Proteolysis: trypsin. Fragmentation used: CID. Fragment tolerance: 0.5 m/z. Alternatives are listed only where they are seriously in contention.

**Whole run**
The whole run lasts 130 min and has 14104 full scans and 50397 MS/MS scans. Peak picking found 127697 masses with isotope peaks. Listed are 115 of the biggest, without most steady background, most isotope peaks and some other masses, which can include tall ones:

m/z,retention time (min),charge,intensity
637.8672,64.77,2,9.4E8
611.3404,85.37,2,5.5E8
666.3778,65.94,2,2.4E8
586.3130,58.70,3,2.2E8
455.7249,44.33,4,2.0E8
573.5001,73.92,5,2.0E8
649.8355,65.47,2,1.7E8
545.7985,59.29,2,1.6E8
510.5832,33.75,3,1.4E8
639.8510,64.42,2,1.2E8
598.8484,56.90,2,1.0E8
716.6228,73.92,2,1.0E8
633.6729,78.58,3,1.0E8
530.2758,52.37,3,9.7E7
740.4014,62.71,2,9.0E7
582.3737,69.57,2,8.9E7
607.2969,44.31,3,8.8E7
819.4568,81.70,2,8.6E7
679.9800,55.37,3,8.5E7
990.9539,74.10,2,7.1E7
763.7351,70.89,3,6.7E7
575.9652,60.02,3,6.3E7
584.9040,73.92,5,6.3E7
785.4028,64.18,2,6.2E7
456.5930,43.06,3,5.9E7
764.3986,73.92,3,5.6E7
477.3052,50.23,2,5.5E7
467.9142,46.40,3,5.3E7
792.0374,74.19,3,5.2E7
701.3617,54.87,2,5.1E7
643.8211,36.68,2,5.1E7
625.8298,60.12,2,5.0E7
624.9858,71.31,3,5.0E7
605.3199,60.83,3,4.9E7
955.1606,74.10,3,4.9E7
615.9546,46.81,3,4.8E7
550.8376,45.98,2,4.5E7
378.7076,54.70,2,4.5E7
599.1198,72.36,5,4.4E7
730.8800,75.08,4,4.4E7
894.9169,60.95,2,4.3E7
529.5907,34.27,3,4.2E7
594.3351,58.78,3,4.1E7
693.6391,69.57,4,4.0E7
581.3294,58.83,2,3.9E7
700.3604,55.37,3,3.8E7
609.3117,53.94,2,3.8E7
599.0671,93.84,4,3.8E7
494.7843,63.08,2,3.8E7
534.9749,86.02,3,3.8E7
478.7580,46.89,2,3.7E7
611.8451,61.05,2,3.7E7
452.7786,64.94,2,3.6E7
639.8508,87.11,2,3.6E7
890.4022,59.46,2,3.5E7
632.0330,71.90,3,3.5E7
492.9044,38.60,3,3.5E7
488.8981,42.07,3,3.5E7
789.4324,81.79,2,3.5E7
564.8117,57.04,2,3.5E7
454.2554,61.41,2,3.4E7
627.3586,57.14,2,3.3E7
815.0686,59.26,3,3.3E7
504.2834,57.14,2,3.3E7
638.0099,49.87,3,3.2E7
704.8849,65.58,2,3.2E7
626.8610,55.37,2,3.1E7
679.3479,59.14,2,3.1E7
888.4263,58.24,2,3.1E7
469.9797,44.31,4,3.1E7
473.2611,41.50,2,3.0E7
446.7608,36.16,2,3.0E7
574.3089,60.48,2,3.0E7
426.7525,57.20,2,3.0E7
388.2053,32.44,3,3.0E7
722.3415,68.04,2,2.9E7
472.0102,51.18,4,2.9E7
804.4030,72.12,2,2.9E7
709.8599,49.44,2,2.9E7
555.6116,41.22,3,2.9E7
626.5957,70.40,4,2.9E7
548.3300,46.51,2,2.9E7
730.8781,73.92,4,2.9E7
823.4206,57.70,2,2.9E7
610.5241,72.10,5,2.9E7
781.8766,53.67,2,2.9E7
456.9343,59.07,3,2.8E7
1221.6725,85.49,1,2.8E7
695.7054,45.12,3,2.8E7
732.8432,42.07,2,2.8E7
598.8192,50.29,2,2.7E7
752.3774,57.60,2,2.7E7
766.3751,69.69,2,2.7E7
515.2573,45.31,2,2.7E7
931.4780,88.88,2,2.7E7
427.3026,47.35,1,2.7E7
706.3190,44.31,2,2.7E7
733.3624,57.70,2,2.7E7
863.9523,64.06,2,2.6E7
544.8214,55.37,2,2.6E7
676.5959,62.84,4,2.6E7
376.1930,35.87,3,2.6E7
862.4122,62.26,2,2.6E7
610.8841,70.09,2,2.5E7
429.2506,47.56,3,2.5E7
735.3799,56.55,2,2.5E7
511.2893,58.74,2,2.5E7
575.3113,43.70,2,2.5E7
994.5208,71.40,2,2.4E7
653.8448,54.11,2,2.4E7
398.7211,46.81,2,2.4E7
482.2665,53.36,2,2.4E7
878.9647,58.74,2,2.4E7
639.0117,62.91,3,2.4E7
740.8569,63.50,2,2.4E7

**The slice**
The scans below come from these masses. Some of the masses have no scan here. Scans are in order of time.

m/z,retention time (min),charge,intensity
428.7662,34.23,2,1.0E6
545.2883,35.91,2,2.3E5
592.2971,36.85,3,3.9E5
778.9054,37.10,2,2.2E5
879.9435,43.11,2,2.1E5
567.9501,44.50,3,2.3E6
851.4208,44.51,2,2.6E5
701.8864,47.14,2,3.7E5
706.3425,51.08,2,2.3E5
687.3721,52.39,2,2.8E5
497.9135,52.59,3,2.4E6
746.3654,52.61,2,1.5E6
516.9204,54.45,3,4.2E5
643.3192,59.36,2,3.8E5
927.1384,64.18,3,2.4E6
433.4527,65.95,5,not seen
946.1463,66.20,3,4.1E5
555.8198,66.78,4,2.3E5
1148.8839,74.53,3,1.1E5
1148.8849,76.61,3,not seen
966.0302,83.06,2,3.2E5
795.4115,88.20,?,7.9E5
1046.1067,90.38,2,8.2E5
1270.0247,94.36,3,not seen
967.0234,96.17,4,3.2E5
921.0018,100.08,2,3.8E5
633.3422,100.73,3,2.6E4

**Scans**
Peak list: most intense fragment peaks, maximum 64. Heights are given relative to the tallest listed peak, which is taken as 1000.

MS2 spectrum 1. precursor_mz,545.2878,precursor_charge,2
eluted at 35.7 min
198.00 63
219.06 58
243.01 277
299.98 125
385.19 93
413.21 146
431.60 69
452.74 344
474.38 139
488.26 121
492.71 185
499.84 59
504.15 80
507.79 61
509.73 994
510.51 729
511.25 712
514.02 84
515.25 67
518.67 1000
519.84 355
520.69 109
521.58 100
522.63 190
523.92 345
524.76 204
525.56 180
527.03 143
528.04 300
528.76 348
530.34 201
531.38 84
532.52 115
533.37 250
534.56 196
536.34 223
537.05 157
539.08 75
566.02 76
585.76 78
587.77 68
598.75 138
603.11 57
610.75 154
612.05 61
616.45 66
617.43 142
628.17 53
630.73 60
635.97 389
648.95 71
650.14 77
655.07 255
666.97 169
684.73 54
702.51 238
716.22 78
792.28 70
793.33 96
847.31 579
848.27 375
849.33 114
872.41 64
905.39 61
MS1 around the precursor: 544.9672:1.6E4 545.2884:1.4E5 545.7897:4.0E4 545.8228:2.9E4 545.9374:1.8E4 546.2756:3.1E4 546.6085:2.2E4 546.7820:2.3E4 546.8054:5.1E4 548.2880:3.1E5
Ion assignments: no ion series assigned
What it could be: unassigned

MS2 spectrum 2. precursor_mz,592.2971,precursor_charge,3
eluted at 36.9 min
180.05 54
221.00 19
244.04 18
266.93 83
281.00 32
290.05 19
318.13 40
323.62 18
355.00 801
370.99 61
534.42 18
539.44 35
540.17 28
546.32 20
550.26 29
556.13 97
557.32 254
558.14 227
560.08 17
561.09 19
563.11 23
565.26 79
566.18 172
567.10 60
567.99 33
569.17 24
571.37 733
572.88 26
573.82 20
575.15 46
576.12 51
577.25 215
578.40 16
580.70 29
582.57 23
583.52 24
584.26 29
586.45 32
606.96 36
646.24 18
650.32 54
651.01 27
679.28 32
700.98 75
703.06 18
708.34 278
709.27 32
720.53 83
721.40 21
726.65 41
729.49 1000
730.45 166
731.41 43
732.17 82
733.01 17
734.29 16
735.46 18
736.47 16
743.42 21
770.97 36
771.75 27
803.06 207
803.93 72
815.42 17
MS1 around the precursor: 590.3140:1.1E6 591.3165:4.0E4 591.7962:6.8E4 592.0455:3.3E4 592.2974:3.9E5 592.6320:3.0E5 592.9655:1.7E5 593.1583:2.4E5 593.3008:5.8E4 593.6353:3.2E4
Ion assignments: y(10)++ = 606.96; y(11)++ = 650.32; y(12)++ = 700.98; y(13)++ = 729.49; y(14)++ = 803.06; b(2) = 318.13; b(5) = 563.11; y(13)-H2O++ = 720.53; b(10)-H2O++ = 556.13
What it could be:
* [Carbamidomethyl]-IM[Oxidation]GTSPLQIDRAEDR	0.85

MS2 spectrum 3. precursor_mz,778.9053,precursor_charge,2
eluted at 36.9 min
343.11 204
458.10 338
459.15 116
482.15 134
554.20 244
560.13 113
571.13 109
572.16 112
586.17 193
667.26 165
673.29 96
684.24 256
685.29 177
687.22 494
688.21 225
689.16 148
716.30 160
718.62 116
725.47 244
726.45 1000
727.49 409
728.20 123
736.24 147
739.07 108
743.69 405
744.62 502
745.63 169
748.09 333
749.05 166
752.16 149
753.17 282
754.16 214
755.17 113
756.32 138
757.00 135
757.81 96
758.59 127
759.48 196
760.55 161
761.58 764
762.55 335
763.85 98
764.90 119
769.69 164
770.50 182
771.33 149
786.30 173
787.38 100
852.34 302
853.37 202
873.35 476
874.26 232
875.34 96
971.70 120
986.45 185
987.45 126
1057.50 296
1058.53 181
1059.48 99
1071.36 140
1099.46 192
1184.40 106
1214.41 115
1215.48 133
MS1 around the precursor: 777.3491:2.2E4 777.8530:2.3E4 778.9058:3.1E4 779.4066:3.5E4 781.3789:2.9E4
Ion assignments: y(3) = 343.11; y(4) = 458.10; y(5) = 586.17; y(6) = 687.22; y(7) = 786.30; y(8) = 873.35; y(9) = 986.45; y(10) = 1057.50; b(6) = 571.13; b(7) = 684.24; b(11) = 1099.46; b(12) = 1214.41; b(5)-H2O = 482.15; b(6)-NH3 = 554.20; b(7)-NH3 = 667.26; b(9)-H2O = 852.34; precursor-H2O++ = 769.69; y(4) iso1 = 459.15; y(6) iso1 = 688.21; y(7) iso1 = 787.38; y(8) iso1 = 874.26; y(9) iso1 = 987.45; y(10) iso1 = 1058.53
What it could be:
* [Carbamidomethyl]-AQGSVALSVTQDPAR	0.55

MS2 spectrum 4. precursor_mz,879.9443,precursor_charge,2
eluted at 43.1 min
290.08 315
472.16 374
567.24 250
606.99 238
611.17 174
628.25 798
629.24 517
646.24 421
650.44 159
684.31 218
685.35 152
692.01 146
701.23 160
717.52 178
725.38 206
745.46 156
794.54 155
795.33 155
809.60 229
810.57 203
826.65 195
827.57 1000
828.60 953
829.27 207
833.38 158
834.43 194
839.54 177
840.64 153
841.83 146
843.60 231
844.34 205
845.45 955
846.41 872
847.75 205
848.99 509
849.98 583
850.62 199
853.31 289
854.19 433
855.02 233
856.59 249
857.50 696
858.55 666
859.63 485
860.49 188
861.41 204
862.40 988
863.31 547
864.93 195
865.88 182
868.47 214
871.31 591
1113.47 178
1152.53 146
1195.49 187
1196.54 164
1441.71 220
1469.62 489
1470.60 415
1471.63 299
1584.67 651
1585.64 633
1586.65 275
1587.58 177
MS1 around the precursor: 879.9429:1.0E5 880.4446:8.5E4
Ion assignments: no ion series assigned
What it could be: no confident match

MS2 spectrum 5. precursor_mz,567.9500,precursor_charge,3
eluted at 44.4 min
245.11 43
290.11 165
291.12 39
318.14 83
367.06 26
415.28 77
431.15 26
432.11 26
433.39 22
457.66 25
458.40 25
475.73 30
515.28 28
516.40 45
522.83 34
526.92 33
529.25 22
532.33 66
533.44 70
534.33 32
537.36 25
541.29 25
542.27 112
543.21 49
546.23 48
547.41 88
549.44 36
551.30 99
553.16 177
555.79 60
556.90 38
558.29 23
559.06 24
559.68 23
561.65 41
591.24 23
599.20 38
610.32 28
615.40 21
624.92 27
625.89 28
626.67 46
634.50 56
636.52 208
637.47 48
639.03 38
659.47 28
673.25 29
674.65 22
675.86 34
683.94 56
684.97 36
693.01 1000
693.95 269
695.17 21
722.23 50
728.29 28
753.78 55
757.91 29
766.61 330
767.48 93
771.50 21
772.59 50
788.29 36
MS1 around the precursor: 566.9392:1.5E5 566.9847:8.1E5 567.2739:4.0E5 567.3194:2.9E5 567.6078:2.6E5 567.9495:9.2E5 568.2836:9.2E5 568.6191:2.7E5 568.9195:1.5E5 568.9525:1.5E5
Ion assignments: y(6) = 591.24; y(7) = 728.29; y(11)++ = 636.52; y(12)++ = 693.01; y(13)++ = 766.61; b(2) = 318.14; b(5) = 659.47; b(8)-H2O++ = 547.41; a(2) = 290.11
What it could be:
* [Carbamidomethyl]-IFINNEWHNSVSGK	0.85

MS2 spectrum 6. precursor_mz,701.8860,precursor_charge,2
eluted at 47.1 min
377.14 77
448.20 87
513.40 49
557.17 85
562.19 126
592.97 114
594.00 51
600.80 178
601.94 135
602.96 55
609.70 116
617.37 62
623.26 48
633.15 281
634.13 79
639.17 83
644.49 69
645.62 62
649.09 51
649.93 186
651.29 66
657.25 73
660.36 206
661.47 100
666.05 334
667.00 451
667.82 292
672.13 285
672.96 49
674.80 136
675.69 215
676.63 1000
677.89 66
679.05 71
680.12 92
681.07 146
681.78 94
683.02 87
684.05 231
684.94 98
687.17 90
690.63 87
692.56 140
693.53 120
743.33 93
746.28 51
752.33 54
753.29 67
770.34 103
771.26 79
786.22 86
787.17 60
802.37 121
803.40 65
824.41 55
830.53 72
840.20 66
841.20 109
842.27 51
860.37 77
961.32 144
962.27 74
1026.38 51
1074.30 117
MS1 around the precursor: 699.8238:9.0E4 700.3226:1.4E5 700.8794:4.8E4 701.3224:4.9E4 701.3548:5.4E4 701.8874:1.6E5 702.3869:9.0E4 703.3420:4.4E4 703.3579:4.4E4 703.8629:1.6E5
Ion assignments: y(3) = 377.14; y(4) = 448.20; y(5) = 562.19; y(6) = 633.15; y(7) = 746.28; y(8) = 860.37; y(9) = 961.32; y(10) = 1074.30; b(6) = 657.25; b(7) = 770.34; b(8) = 841.20; b(10) = 1026.38; b(6)-H2O = 639.17; b(7)-H2O = 752.33; b(7)-NH3 = 753.29; b(8)-NH3 = 824.41; precursor-H2O++ = 692.56; y(6) iso1 = 634.13; y(9) iso1 = 962.27
What it could be:
* SLQITNIANATTR	0.99

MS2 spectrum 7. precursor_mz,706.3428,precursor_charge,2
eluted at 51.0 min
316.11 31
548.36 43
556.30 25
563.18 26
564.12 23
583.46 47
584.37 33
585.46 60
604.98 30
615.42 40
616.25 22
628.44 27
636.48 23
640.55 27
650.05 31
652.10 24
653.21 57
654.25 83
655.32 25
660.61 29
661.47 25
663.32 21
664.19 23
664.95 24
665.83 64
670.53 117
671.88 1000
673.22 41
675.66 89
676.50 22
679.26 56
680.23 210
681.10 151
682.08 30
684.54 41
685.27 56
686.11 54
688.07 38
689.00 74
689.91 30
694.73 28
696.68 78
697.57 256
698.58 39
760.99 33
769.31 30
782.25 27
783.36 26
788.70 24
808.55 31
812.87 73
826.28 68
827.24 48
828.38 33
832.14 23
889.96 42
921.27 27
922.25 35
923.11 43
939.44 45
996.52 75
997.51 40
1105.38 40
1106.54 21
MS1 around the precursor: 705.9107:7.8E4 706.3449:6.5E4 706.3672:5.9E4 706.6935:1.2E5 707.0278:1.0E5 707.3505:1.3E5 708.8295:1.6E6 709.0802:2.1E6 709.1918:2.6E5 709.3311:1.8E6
Ion assignments: y(8) = 996.52; b(4) = 563.18; b(7) = 921.27; precursor-H2O++ = 697.57; y(8) iso1 = 997.51
What it could be:
* [Carbamidomethyl]-RDSFPNFLAC[Carbamidomethyl]K	0.30
* RD[Carbamidomethyl]SFPNFLAC[Carbamidomethyl]K	0.05
Positional isomers that this scan does not fully resolve.

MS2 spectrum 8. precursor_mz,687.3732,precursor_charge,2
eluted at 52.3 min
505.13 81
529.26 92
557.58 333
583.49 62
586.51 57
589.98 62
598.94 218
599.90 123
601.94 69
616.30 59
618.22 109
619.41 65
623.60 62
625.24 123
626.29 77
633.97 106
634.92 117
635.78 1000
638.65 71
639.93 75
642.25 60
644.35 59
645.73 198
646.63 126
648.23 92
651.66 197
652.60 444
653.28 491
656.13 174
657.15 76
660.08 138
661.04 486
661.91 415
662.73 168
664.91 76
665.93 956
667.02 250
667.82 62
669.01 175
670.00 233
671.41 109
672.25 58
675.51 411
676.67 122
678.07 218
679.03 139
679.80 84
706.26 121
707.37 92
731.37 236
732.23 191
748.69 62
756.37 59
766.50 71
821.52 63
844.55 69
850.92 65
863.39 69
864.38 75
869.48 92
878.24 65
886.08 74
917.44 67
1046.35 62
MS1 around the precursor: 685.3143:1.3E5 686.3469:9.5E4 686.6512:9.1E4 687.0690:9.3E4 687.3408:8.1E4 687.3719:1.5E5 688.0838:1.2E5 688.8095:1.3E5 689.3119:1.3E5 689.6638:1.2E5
Ion assignments: y(5) = 505.13; y(6) = 618.22; y(7) = 731.37; y(9) = 917.44; b(7) = 756.37; b(8) = 869.48; b(6)-H2O = 625.24
What it could be:
* [Carbamidomethyl]-ATVQSVLLDSAGR	0.25

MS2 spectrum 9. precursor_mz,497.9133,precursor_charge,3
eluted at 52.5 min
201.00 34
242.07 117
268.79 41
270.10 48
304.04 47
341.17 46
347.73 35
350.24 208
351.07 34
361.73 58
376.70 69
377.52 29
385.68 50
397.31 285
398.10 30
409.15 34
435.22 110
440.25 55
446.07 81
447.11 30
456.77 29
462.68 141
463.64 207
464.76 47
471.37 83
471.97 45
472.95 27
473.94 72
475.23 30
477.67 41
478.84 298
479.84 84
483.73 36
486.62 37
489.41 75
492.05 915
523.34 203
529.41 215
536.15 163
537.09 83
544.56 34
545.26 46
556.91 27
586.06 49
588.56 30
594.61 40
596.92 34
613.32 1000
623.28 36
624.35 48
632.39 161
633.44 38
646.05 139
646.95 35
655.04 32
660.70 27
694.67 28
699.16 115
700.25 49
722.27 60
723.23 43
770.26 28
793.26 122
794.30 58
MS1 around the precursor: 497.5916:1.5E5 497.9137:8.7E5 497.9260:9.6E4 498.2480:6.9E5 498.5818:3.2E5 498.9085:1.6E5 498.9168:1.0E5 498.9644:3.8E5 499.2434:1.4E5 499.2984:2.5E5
Ion assignments: y(2) = 304.04; y(3) = 435.22; y(4) = 536.15; y(5) = 699.16; y(5)++ = 350.24; y(6) = 770.26; y(11)++ = 632.39; b(7) = 722.27; b(8) = 793.26; b(8)++ = 397.31; b(9)++ = 478.84; b(10)++ = 529.41; a(2) = 201.00; precursor-H2O+++ = 492.05; y(5) iso1 = 700.25; b(8) iso1 = 794.30
What it could be:
* DIVHSGLAYTMER	0.99

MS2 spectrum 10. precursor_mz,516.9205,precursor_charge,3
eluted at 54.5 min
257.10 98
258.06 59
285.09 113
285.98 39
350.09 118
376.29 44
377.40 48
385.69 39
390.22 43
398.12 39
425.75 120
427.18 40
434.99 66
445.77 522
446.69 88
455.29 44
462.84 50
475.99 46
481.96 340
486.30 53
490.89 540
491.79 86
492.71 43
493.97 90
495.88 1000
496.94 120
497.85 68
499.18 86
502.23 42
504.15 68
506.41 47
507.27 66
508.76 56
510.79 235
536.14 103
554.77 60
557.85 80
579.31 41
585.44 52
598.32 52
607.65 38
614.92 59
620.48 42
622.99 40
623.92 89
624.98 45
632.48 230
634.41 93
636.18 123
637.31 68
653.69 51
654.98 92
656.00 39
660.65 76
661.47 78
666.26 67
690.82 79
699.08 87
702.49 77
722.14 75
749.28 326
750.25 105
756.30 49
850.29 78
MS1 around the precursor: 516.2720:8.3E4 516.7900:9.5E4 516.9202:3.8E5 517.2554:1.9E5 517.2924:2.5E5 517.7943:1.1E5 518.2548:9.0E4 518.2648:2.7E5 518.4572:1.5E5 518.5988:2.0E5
Ion assignments: y(4) = 536.14; y(5) = 699.08; y(5)++ = 350.09; y(6)++ = 385.69; y(11)++ = 632.48; b(6) = 666.26; b(8) = 850.29; b(8)++ = 425.75
What it could be:
* [Carbamidomethyl]-DIVHSGLAYTMER	0.25
* DIVH[Carbamidomethyl]SGLAYTMER	0.15
* D[Carbamidomethyl]IVHSGLAYTMER	0.05
Positional isomers that this scan does not fully resolve.

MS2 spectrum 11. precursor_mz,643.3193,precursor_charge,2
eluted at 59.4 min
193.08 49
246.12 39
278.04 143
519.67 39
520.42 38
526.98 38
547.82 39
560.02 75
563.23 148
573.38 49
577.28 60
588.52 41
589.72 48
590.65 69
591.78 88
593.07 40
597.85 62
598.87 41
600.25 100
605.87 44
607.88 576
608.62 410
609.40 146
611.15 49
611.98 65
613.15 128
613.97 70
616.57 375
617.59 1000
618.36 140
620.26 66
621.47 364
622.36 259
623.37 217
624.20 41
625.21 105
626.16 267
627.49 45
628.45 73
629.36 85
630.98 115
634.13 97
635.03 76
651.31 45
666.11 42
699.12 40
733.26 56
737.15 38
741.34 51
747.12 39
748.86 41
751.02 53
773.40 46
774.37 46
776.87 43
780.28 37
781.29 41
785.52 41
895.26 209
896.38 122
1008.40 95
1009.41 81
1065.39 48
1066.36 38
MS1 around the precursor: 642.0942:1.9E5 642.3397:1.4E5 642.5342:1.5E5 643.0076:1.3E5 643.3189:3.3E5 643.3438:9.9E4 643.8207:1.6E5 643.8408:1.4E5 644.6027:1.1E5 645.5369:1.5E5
Ion assignments: y(2) = 246.12; y(5) = 651.31; y(7) = 895.26; y(8) = 1008.40; y(9) = 1065.39; b(2) = 278.04; a(1) = 193.08; y(7) iso1 = 896.38; y(9) iso1 = 1066.36
What it could be:
* [Carbamidomethyl]-YGIDEYLEVK	0.70

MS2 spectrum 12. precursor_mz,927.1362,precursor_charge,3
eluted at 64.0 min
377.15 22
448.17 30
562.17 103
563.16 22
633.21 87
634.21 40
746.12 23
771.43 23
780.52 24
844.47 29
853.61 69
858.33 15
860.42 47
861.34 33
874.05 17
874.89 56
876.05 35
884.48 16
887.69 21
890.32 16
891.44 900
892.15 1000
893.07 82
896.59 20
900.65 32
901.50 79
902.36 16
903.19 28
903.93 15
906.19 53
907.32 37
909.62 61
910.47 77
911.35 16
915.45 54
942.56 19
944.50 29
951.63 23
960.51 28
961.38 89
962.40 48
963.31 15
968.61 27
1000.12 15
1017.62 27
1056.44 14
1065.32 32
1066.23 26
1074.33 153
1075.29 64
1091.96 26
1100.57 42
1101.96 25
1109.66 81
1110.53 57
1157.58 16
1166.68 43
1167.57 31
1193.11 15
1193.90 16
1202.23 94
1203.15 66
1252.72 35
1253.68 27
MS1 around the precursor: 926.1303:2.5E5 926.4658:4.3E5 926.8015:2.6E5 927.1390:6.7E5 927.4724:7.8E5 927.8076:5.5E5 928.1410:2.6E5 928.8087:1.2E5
Compared with scan 6, the neutral mass is about 1376.63 Da heavier. Shared peaks include that scan's y(3), y(4), y(5), y(6), y(8) and y(9).
Ion assignments: y(3) = 377.15; y(4) = 448.17; y(5) = 562.17; y(6) = 633.21; y(8) = 860.42; y(9) = 961.38; y(17)++ = 896.59; b(19)++ = 1017.62; b(21)++ = 1109.66; b(22)++ = 1166.68; b(23)++ = 1202.23; b(24)++ = 1252.72; y(10) or b(20)++ = 1074.33; y(5) iso1 = 563.16; y(6) iso1 = 634.21; y(8) iso1 = 861.34; y(9) iso1 = 962.40
What it could be:
* FAAEHTIFASNTSSLQITNIANATTR	0.90

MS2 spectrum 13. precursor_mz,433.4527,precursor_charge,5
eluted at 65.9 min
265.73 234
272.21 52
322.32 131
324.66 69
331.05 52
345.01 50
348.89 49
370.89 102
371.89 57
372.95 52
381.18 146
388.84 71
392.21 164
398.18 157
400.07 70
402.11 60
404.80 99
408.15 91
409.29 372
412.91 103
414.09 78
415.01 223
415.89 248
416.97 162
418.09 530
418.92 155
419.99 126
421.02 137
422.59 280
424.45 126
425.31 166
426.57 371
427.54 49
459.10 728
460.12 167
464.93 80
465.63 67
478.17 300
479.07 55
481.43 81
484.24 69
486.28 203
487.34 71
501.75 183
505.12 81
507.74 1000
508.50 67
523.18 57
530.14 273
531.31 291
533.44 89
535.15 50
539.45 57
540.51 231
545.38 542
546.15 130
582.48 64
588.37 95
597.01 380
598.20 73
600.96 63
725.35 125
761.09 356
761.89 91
Ion assignments: y(3) = 331.05; y(4) = 402.11; y(5) = 459.10; y(6) = 530.14; y(6)++ = 265.73; y(11)++ = 486.28; b(3) = 409.29; b(10)++ = 597.01; b(13)++ = 725.35; b(14)++ = 761.09; b(14)+++ = 507.74; b(15)+++ = 545.38; y(5) iso1 = 460.12
What it could be:
* RDHRQVLSSLLSGALAGALAK	0.99

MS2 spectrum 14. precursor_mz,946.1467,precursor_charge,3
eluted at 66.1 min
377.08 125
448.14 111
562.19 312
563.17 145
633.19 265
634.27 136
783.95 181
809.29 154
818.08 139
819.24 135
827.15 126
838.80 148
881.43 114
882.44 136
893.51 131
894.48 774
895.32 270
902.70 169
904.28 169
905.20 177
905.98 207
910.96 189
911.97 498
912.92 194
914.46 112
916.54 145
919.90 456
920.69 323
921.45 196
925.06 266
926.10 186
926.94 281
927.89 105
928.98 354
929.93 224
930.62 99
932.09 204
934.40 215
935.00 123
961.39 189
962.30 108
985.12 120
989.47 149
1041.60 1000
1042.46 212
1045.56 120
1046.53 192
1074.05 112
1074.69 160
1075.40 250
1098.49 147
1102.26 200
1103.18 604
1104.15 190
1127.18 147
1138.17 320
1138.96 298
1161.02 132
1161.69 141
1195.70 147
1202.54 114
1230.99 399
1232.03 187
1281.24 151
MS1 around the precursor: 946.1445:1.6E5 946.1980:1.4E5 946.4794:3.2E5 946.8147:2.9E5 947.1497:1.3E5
Ion assignments: y(3) = 377.08; y(4) = 448.14; y(5) = 562.19; y(6) = 633.19; y(9) = 961.39; y(10) = 1074.69; y(11) = 1202.54; y(18)++ = 932.09; b(9) = 1045.56; b(15)++ = 818.08; b(18)++ = 989.47; b(21)++ = 1138.17; b(23)++ = 1230.99; b(24)++ or y(24)++ = 1281.24; y(5) iso1 = 563.17; y(6) iso1 = 634.27; y(9) iso1 = 962.30
What it could be:
* [Carbamidomethyl]-FAAEHTIFASNTSSLQITNIANATTR	0.35

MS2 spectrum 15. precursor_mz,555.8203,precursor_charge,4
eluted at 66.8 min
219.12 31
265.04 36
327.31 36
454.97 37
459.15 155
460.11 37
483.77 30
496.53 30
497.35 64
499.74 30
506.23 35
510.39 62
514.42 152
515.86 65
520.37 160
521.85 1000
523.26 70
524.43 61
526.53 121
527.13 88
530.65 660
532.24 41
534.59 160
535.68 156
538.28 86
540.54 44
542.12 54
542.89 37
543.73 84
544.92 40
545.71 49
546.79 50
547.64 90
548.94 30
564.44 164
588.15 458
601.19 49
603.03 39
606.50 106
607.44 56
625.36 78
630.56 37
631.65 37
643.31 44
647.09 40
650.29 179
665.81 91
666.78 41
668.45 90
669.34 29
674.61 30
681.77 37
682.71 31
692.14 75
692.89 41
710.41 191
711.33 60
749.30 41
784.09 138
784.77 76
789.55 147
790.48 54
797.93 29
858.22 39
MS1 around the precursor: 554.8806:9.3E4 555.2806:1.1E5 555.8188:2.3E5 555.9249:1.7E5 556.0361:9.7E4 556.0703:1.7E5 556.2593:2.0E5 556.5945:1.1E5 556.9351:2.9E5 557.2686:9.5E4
Ion assignments: no ion series assigned
What it could be: no confident match

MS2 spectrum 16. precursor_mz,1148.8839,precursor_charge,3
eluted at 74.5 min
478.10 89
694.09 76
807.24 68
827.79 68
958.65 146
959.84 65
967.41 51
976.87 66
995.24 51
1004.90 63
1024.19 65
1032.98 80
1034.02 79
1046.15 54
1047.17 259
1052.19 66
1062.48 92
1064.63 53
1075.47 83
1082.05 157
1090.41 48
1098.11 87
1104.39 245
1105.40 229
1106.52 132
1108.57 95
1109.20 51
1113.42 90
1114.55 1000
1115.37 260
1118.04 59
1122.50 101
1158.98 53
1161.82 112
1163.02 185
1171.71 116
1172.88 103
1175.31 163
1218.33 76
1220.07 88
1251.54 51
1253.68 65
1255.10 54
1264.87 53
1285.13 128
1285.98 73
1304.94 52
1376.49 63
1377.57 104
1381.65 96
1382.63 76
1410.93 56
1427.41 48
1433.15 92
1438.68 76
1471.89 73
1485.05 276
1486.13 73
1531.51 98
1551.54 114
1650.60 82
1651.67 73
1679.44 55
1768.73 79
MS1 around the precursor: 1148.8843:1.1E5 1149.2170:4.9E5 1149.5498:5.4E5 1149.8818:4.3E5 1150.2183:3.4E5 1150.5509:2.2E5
Ion assignments: y(4) = 478.10; y(6) = 694.09; y(7) = 807.24; y(10) = 1104.39; y(13) = 1381.65; y(15) = 1551.54; y(28)++ = 1438.68; b(15) = 1531.51; b(24)++ = 1220.07; b(23)-H2O++ = 1161.82; y(13) iso1 = 1382.63
What it could be:
* [Carbamidomethyl]-GYSFGHPSSVAGEVVFNTGLGGYPEALTDPAYK	0.15
* [Carbamidomethyl]-GYSFGHPSSVAGEVVFNTGLGGYPEAITDPAYK	0.15
The I/L forms fit the peaks equally well.

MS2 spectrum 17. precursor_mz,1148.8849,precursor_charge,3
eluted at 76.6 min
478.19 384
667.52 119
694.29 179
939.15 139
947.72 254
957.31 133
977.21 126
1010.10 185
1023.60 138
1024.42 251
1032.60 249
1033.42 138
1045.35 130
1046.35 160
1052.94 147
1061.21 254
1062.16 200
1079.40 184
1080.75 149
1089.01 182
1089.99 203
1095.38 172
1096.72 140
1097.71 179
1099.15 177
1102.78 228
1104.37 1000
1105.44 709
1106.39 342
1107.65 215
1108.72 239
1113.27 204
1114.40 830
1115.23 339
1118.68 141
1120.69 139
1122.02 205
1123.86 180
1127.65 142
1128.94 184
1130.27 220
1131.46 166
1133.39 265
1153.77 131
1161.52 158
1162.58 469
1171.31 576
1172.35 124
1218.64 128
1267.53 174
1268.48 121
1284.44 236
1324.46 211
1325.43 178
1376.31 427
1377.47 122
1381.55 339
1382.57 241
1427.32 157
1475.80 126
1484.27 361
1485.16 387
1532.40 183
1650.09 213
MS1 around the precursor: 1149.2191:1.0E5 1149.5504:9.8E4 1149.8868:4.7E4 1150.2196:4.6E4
Ion assignments: y(4) = 478.19; y(6) = 694.29; y(10) = 1104.37; y(11) = 1267.53; y(12) = 1324.46; y(13) = 1381.55; y(18)++ = 957.31; b(9) = 977.21; b(13)++ = 667.52; b(18)++ = 947.72; b(20)++ = 1032.60; b(21)++ = 1061.21; b(23)++ = 1171.31; b(25)++ = 1284.44; b(27)++ = 1376.31; b(29)++ = 1484.27; b(32)++ = 1650.09; b(20)-H2O++ = 1023.60; y(10) iso1 = 1105.44; y(11) iso1 = 1268.48; y(12) iso1 = 1325.43; y(13) iso1 = 1382.57
What it could be:
* [Carbamidomethyl]-GYSFGHPSSVAGEVVFNTGLGGYPEALTDPAYK	0.25
* GYSFGH[Carbamidomethyl]PSSVAGEVVFNTGLGGYPEALTDPAYK	0.05
* GYSFGH[Carbamidomethyl]PSSVAGEVVFNTGLGGYPEAITDPAYK	0.05

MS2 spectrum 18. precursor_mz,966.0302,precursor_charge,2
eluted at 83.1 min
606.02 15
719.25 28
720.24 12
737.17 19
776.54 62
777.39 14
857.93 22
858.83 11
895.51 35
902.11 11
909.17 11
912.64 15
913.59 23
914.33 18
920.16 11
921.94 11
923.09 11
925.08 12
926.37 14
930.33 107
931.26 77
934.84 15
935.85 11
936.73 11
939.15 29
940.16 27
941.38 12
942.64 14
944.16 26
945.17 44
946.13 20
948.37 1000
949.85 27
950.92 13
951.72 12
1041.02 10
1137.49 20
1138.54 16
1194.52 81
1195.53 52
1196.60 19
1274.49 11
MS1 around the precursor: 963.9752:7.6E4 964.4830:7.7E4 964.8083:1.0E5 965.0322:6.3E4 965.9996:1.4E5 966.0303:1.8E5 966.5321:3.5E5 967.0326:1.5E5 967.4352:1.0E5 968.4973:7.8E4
Ion assignments: y(11) = 1194.52; y(14)++ = 776.54; y(15)++ = 857.93; b(6)-H2O = 719.25; b(6)-H2O iso1 = 720.24; y(11) iso1 = 1195.53
What it could be:
* ESYPFLPTVID[Carbamidomethyl]GVVLPK	0.30

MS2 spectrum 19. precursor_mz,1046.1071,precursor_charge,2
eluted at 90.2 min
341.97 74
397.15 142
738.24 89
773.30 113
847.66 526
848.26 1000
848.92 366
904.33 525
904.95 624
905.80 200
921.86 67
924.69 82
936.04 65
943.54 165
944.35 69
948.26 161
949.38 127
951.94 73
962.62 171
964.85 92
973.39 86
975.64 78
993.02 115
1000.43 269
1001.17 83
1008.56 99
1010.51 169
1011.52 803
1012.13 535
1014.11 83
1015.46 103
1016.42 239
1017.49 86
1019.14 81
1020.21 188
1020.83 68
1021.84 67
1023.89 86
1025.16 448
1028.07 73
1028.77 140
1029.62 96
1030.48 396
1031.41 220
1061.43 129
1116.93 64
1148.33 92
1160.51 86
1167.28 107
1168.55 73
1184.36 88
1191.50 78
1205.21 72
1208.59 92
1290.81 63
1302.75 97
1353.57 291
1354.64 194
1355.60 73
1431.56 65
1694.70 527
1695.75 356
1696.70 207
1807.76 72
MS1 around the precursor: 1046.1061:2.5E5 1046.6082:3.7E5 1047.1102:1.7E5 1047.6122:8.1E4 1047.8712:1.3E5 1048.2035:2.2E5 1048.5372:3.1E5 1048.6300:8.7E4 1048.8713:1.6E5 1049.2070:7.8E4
Ion assignments: y(7) = 773.30; y(9) = 943.54; y(10) = 1030.48; y(13) = 1353.57; y(16) = 1694.70; y(16)++ = 848.26; y(17) = 1807.76; y(17)++ = 904.95; b(3) = 397.15; b(6) = 738.24; b(8) = 948.26; b(9) = 1061.43; b(10) = 1148.33; b(13) = 1431.56; y(18)-H2O++ = 951.94; a(12) = 1290.81; y(9) iso1 = 944.35; y(10) iso1 = 1031.41; y(13) iso1 = 1354.64; y(16) iso1 = 1695.75
What it could be:
* [Carbamidomethyl]-LLLPEDPLISGLLNSQALK	0.70

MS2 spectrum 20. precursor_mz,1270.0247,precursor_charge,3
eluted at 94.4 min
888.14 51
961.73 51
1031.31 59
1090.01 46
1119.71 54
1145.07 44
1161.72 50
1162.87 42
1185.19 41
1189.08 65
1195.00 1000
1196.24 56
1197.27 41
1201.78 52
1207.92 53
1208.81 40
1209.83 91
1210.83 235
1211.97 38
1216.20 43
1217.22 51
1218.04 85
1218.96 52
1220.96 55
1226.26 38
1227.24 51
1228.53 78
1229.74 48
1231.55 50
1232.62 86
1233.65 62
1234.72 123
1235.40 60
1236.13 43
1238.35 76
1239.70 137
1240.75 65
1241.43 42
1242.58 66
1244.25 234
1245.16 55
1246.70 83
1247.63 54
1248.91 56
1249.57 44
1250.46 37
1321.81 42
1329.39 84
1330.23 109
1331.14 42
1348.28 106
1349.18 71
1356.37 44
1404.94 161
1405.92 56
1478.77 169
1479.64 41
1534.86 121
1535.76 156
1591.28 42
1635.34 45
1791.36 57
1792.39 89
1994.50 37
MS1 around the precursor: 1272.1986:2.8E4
Ion assignments: y(12) = 1321.81; y(16)++ = 888.14; y(17)++ = 961.73; y(19)++ = 1090.01; y(21)++ = 1210.83; y(23)++ = 1348.28; y(24)++ = 1404.94; y(25)++ = 1478.77; y(26)++ = 1534.86; y(27)++ = 1591.28; y(31)++ = 1791.36; y(31)+++ = 1195.00; b(21)++ = 1244.25; y(32)+++ or y(11)-H2O = 1232.62
What it could be:
* ILPESSILFLC[Carbamidomethyl]DLQEKFRPSIAYFPQIVSVAAR	0.90

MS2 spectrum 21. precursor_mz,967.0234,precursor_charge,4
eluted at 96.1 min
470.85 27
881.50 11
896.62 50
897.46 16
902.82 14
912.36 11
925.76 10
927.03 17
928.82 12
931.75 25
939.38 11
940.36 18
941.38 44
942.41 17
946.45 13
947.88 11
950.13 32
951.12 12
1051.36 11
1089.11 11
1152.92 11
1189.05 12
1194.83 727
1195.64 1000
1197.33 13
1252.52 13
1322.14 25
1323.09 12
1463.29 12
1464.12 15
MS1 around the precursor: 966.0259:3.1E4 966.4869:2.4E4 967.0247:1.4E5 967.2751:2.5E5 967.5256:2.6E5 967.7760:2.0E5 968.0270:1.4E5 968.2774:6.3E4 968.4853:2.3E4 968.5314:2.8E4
Ion assignments: no ion series assigned
What it could be: not identified

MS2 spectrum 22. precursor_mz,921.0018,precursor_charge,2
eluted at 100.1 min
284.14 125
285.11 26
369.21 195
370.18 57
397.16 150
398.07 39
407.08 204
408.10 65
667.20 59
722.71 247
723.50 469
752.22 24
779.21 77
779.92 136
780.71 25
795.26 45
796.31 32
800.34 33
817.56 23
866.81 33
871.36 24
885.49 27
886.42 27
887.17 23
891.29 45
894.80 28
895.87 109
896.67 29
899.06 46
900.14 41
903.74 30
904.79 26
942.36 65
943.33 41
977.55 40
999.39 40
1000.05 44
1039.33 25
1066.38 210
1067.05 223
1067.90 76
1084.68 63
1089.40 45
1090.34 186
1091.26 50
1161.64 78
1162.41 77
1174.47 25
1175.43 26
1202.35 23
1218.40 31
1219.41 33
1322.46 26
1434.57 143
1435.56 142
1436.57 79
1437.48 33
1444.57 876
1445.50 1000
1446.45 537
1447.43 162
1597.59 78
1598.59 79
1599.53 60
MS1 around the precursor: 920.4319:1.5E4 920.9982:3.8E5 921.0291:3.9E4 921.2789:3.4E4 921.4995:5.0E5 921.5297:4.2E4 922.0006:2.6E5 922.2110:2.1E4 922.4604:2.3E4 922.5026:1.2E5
Ion assignments: y(3) = 407.08; y(5) = 667.20; y(6) = 795.26; y(7) = 942.36; y(8) = 1089.40; y(9) = 1218.40; y(11) = 1444.57; y(11)++ = 722.71; b(3) = 284.14; b(4) = 397.16; b(7) = 752.22; b(10) = 1174.47; b(12) = 1434.57; b(13) = 1597.59; a(4) = 369.21; a(8) = 871.36; b(4) iso1 = 398.07; y(3) iso1 = 408.10; y(7) iso1 = 943.33; b(12) iso1 = 1435.56; b(13) iso1 = 1598.59
What it could be:
* LGLIPEEFFQFLYPK	0.99

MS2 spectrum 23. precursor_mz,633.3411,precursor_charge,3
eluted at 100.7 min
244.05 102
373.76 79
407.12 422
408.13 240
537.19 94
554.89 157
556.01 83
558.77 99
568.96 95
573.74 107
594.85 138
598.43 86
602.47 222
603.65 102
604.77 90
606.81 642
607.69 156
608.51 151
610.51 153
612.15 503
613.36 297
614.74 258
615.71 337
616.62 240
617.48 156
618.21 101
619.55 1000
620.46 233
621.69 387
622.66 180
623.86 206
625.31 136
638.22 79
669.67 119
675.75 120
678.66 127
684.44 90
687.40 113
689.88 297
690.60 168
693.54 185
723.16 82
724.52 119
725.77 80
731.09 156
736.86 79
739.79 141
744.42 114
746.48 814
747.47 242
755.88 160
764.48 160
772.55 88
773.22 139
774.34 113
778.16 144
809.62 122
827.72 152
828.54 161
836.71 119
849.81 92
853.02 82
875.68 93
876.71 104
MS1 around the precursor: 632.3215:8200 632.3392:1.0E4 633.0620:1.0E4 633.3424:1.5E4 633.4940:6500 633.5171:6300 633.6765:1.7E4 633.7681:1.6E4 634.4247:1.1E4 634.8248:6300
Ion assignments: no ion series assigned
What it could be: unknown

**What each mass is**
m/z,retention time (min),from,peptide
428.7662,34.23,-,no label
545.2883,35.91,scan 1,no label
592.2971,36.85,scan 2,[Carbamidomethyl]-IM[Oxidation]GTSPLQIDRAEDR
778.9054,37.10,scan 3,[Carbamidomethyl]-AQGSVALSVTQDPAR (uncertain)
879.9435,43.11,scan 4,no label
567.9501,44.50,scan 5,[Carbamidomethyl]-IFINNEWHNSVSGK
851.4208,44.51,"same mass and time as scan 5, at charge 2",[Carbamidomethyl]-IFINNEWHNSVSGK
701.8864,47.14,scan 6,SLQITNIANATTR
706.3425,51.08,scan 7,[Carbamidomethyl]-RDSFPNFLAC[Carbamidomethyl]K (only a guess)
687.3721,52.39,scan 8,[Carbamidomethyl]-ATVQSVLLDSAGR (only a guess)
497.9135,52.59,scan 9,DIVHSGLAYTMER
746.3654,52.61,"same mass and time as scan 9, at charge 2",DIVHSGLAYTMER
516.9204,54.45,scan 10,[Carbamidomethyl]-DIVHSGLAYTMER (only a guess)
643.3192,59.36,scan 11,[Carbamidomethyl]-YGIDEYLEVK (uncertain)
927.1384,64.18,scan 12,FAAEHTIFASNTSSLQITNIANATTR
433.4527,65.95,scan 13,RDHRQVLSSLLSGALAGALAK
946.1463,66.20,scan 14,[Carbamidomethyl]-FAAEHTIFASNTSSLQITNIANATTR (only a guess)
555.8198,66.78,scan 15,no label
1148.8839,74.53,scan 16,[Carbamidomethyl]-GYSFGHPSSVAGEVVFNTGLGGYPEALTDPAYK (only a guess)
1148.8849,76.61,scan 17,[Carbamidomethyl]-GYSFGHPSSVAGEVVFNTGLGGYPEALTDPAYK (only a guess)
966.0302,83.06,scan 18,ESYPFLPTVID[Carbamidomethyl]GVVLPK (only a guess)
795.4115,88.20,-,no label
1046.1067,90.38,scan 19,[Carbamidomethyl]-LLLPEDPLISGLLNSQALK (uncertain)
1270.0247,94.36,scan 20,ILPESSILFLC[Carbamidomethyl]DLQEKFRPSIAYFPQIVSVAAR
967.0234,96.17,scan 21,no label
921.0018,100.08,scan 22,LGLIPEEFFQFLYPK
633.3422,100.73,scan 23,no label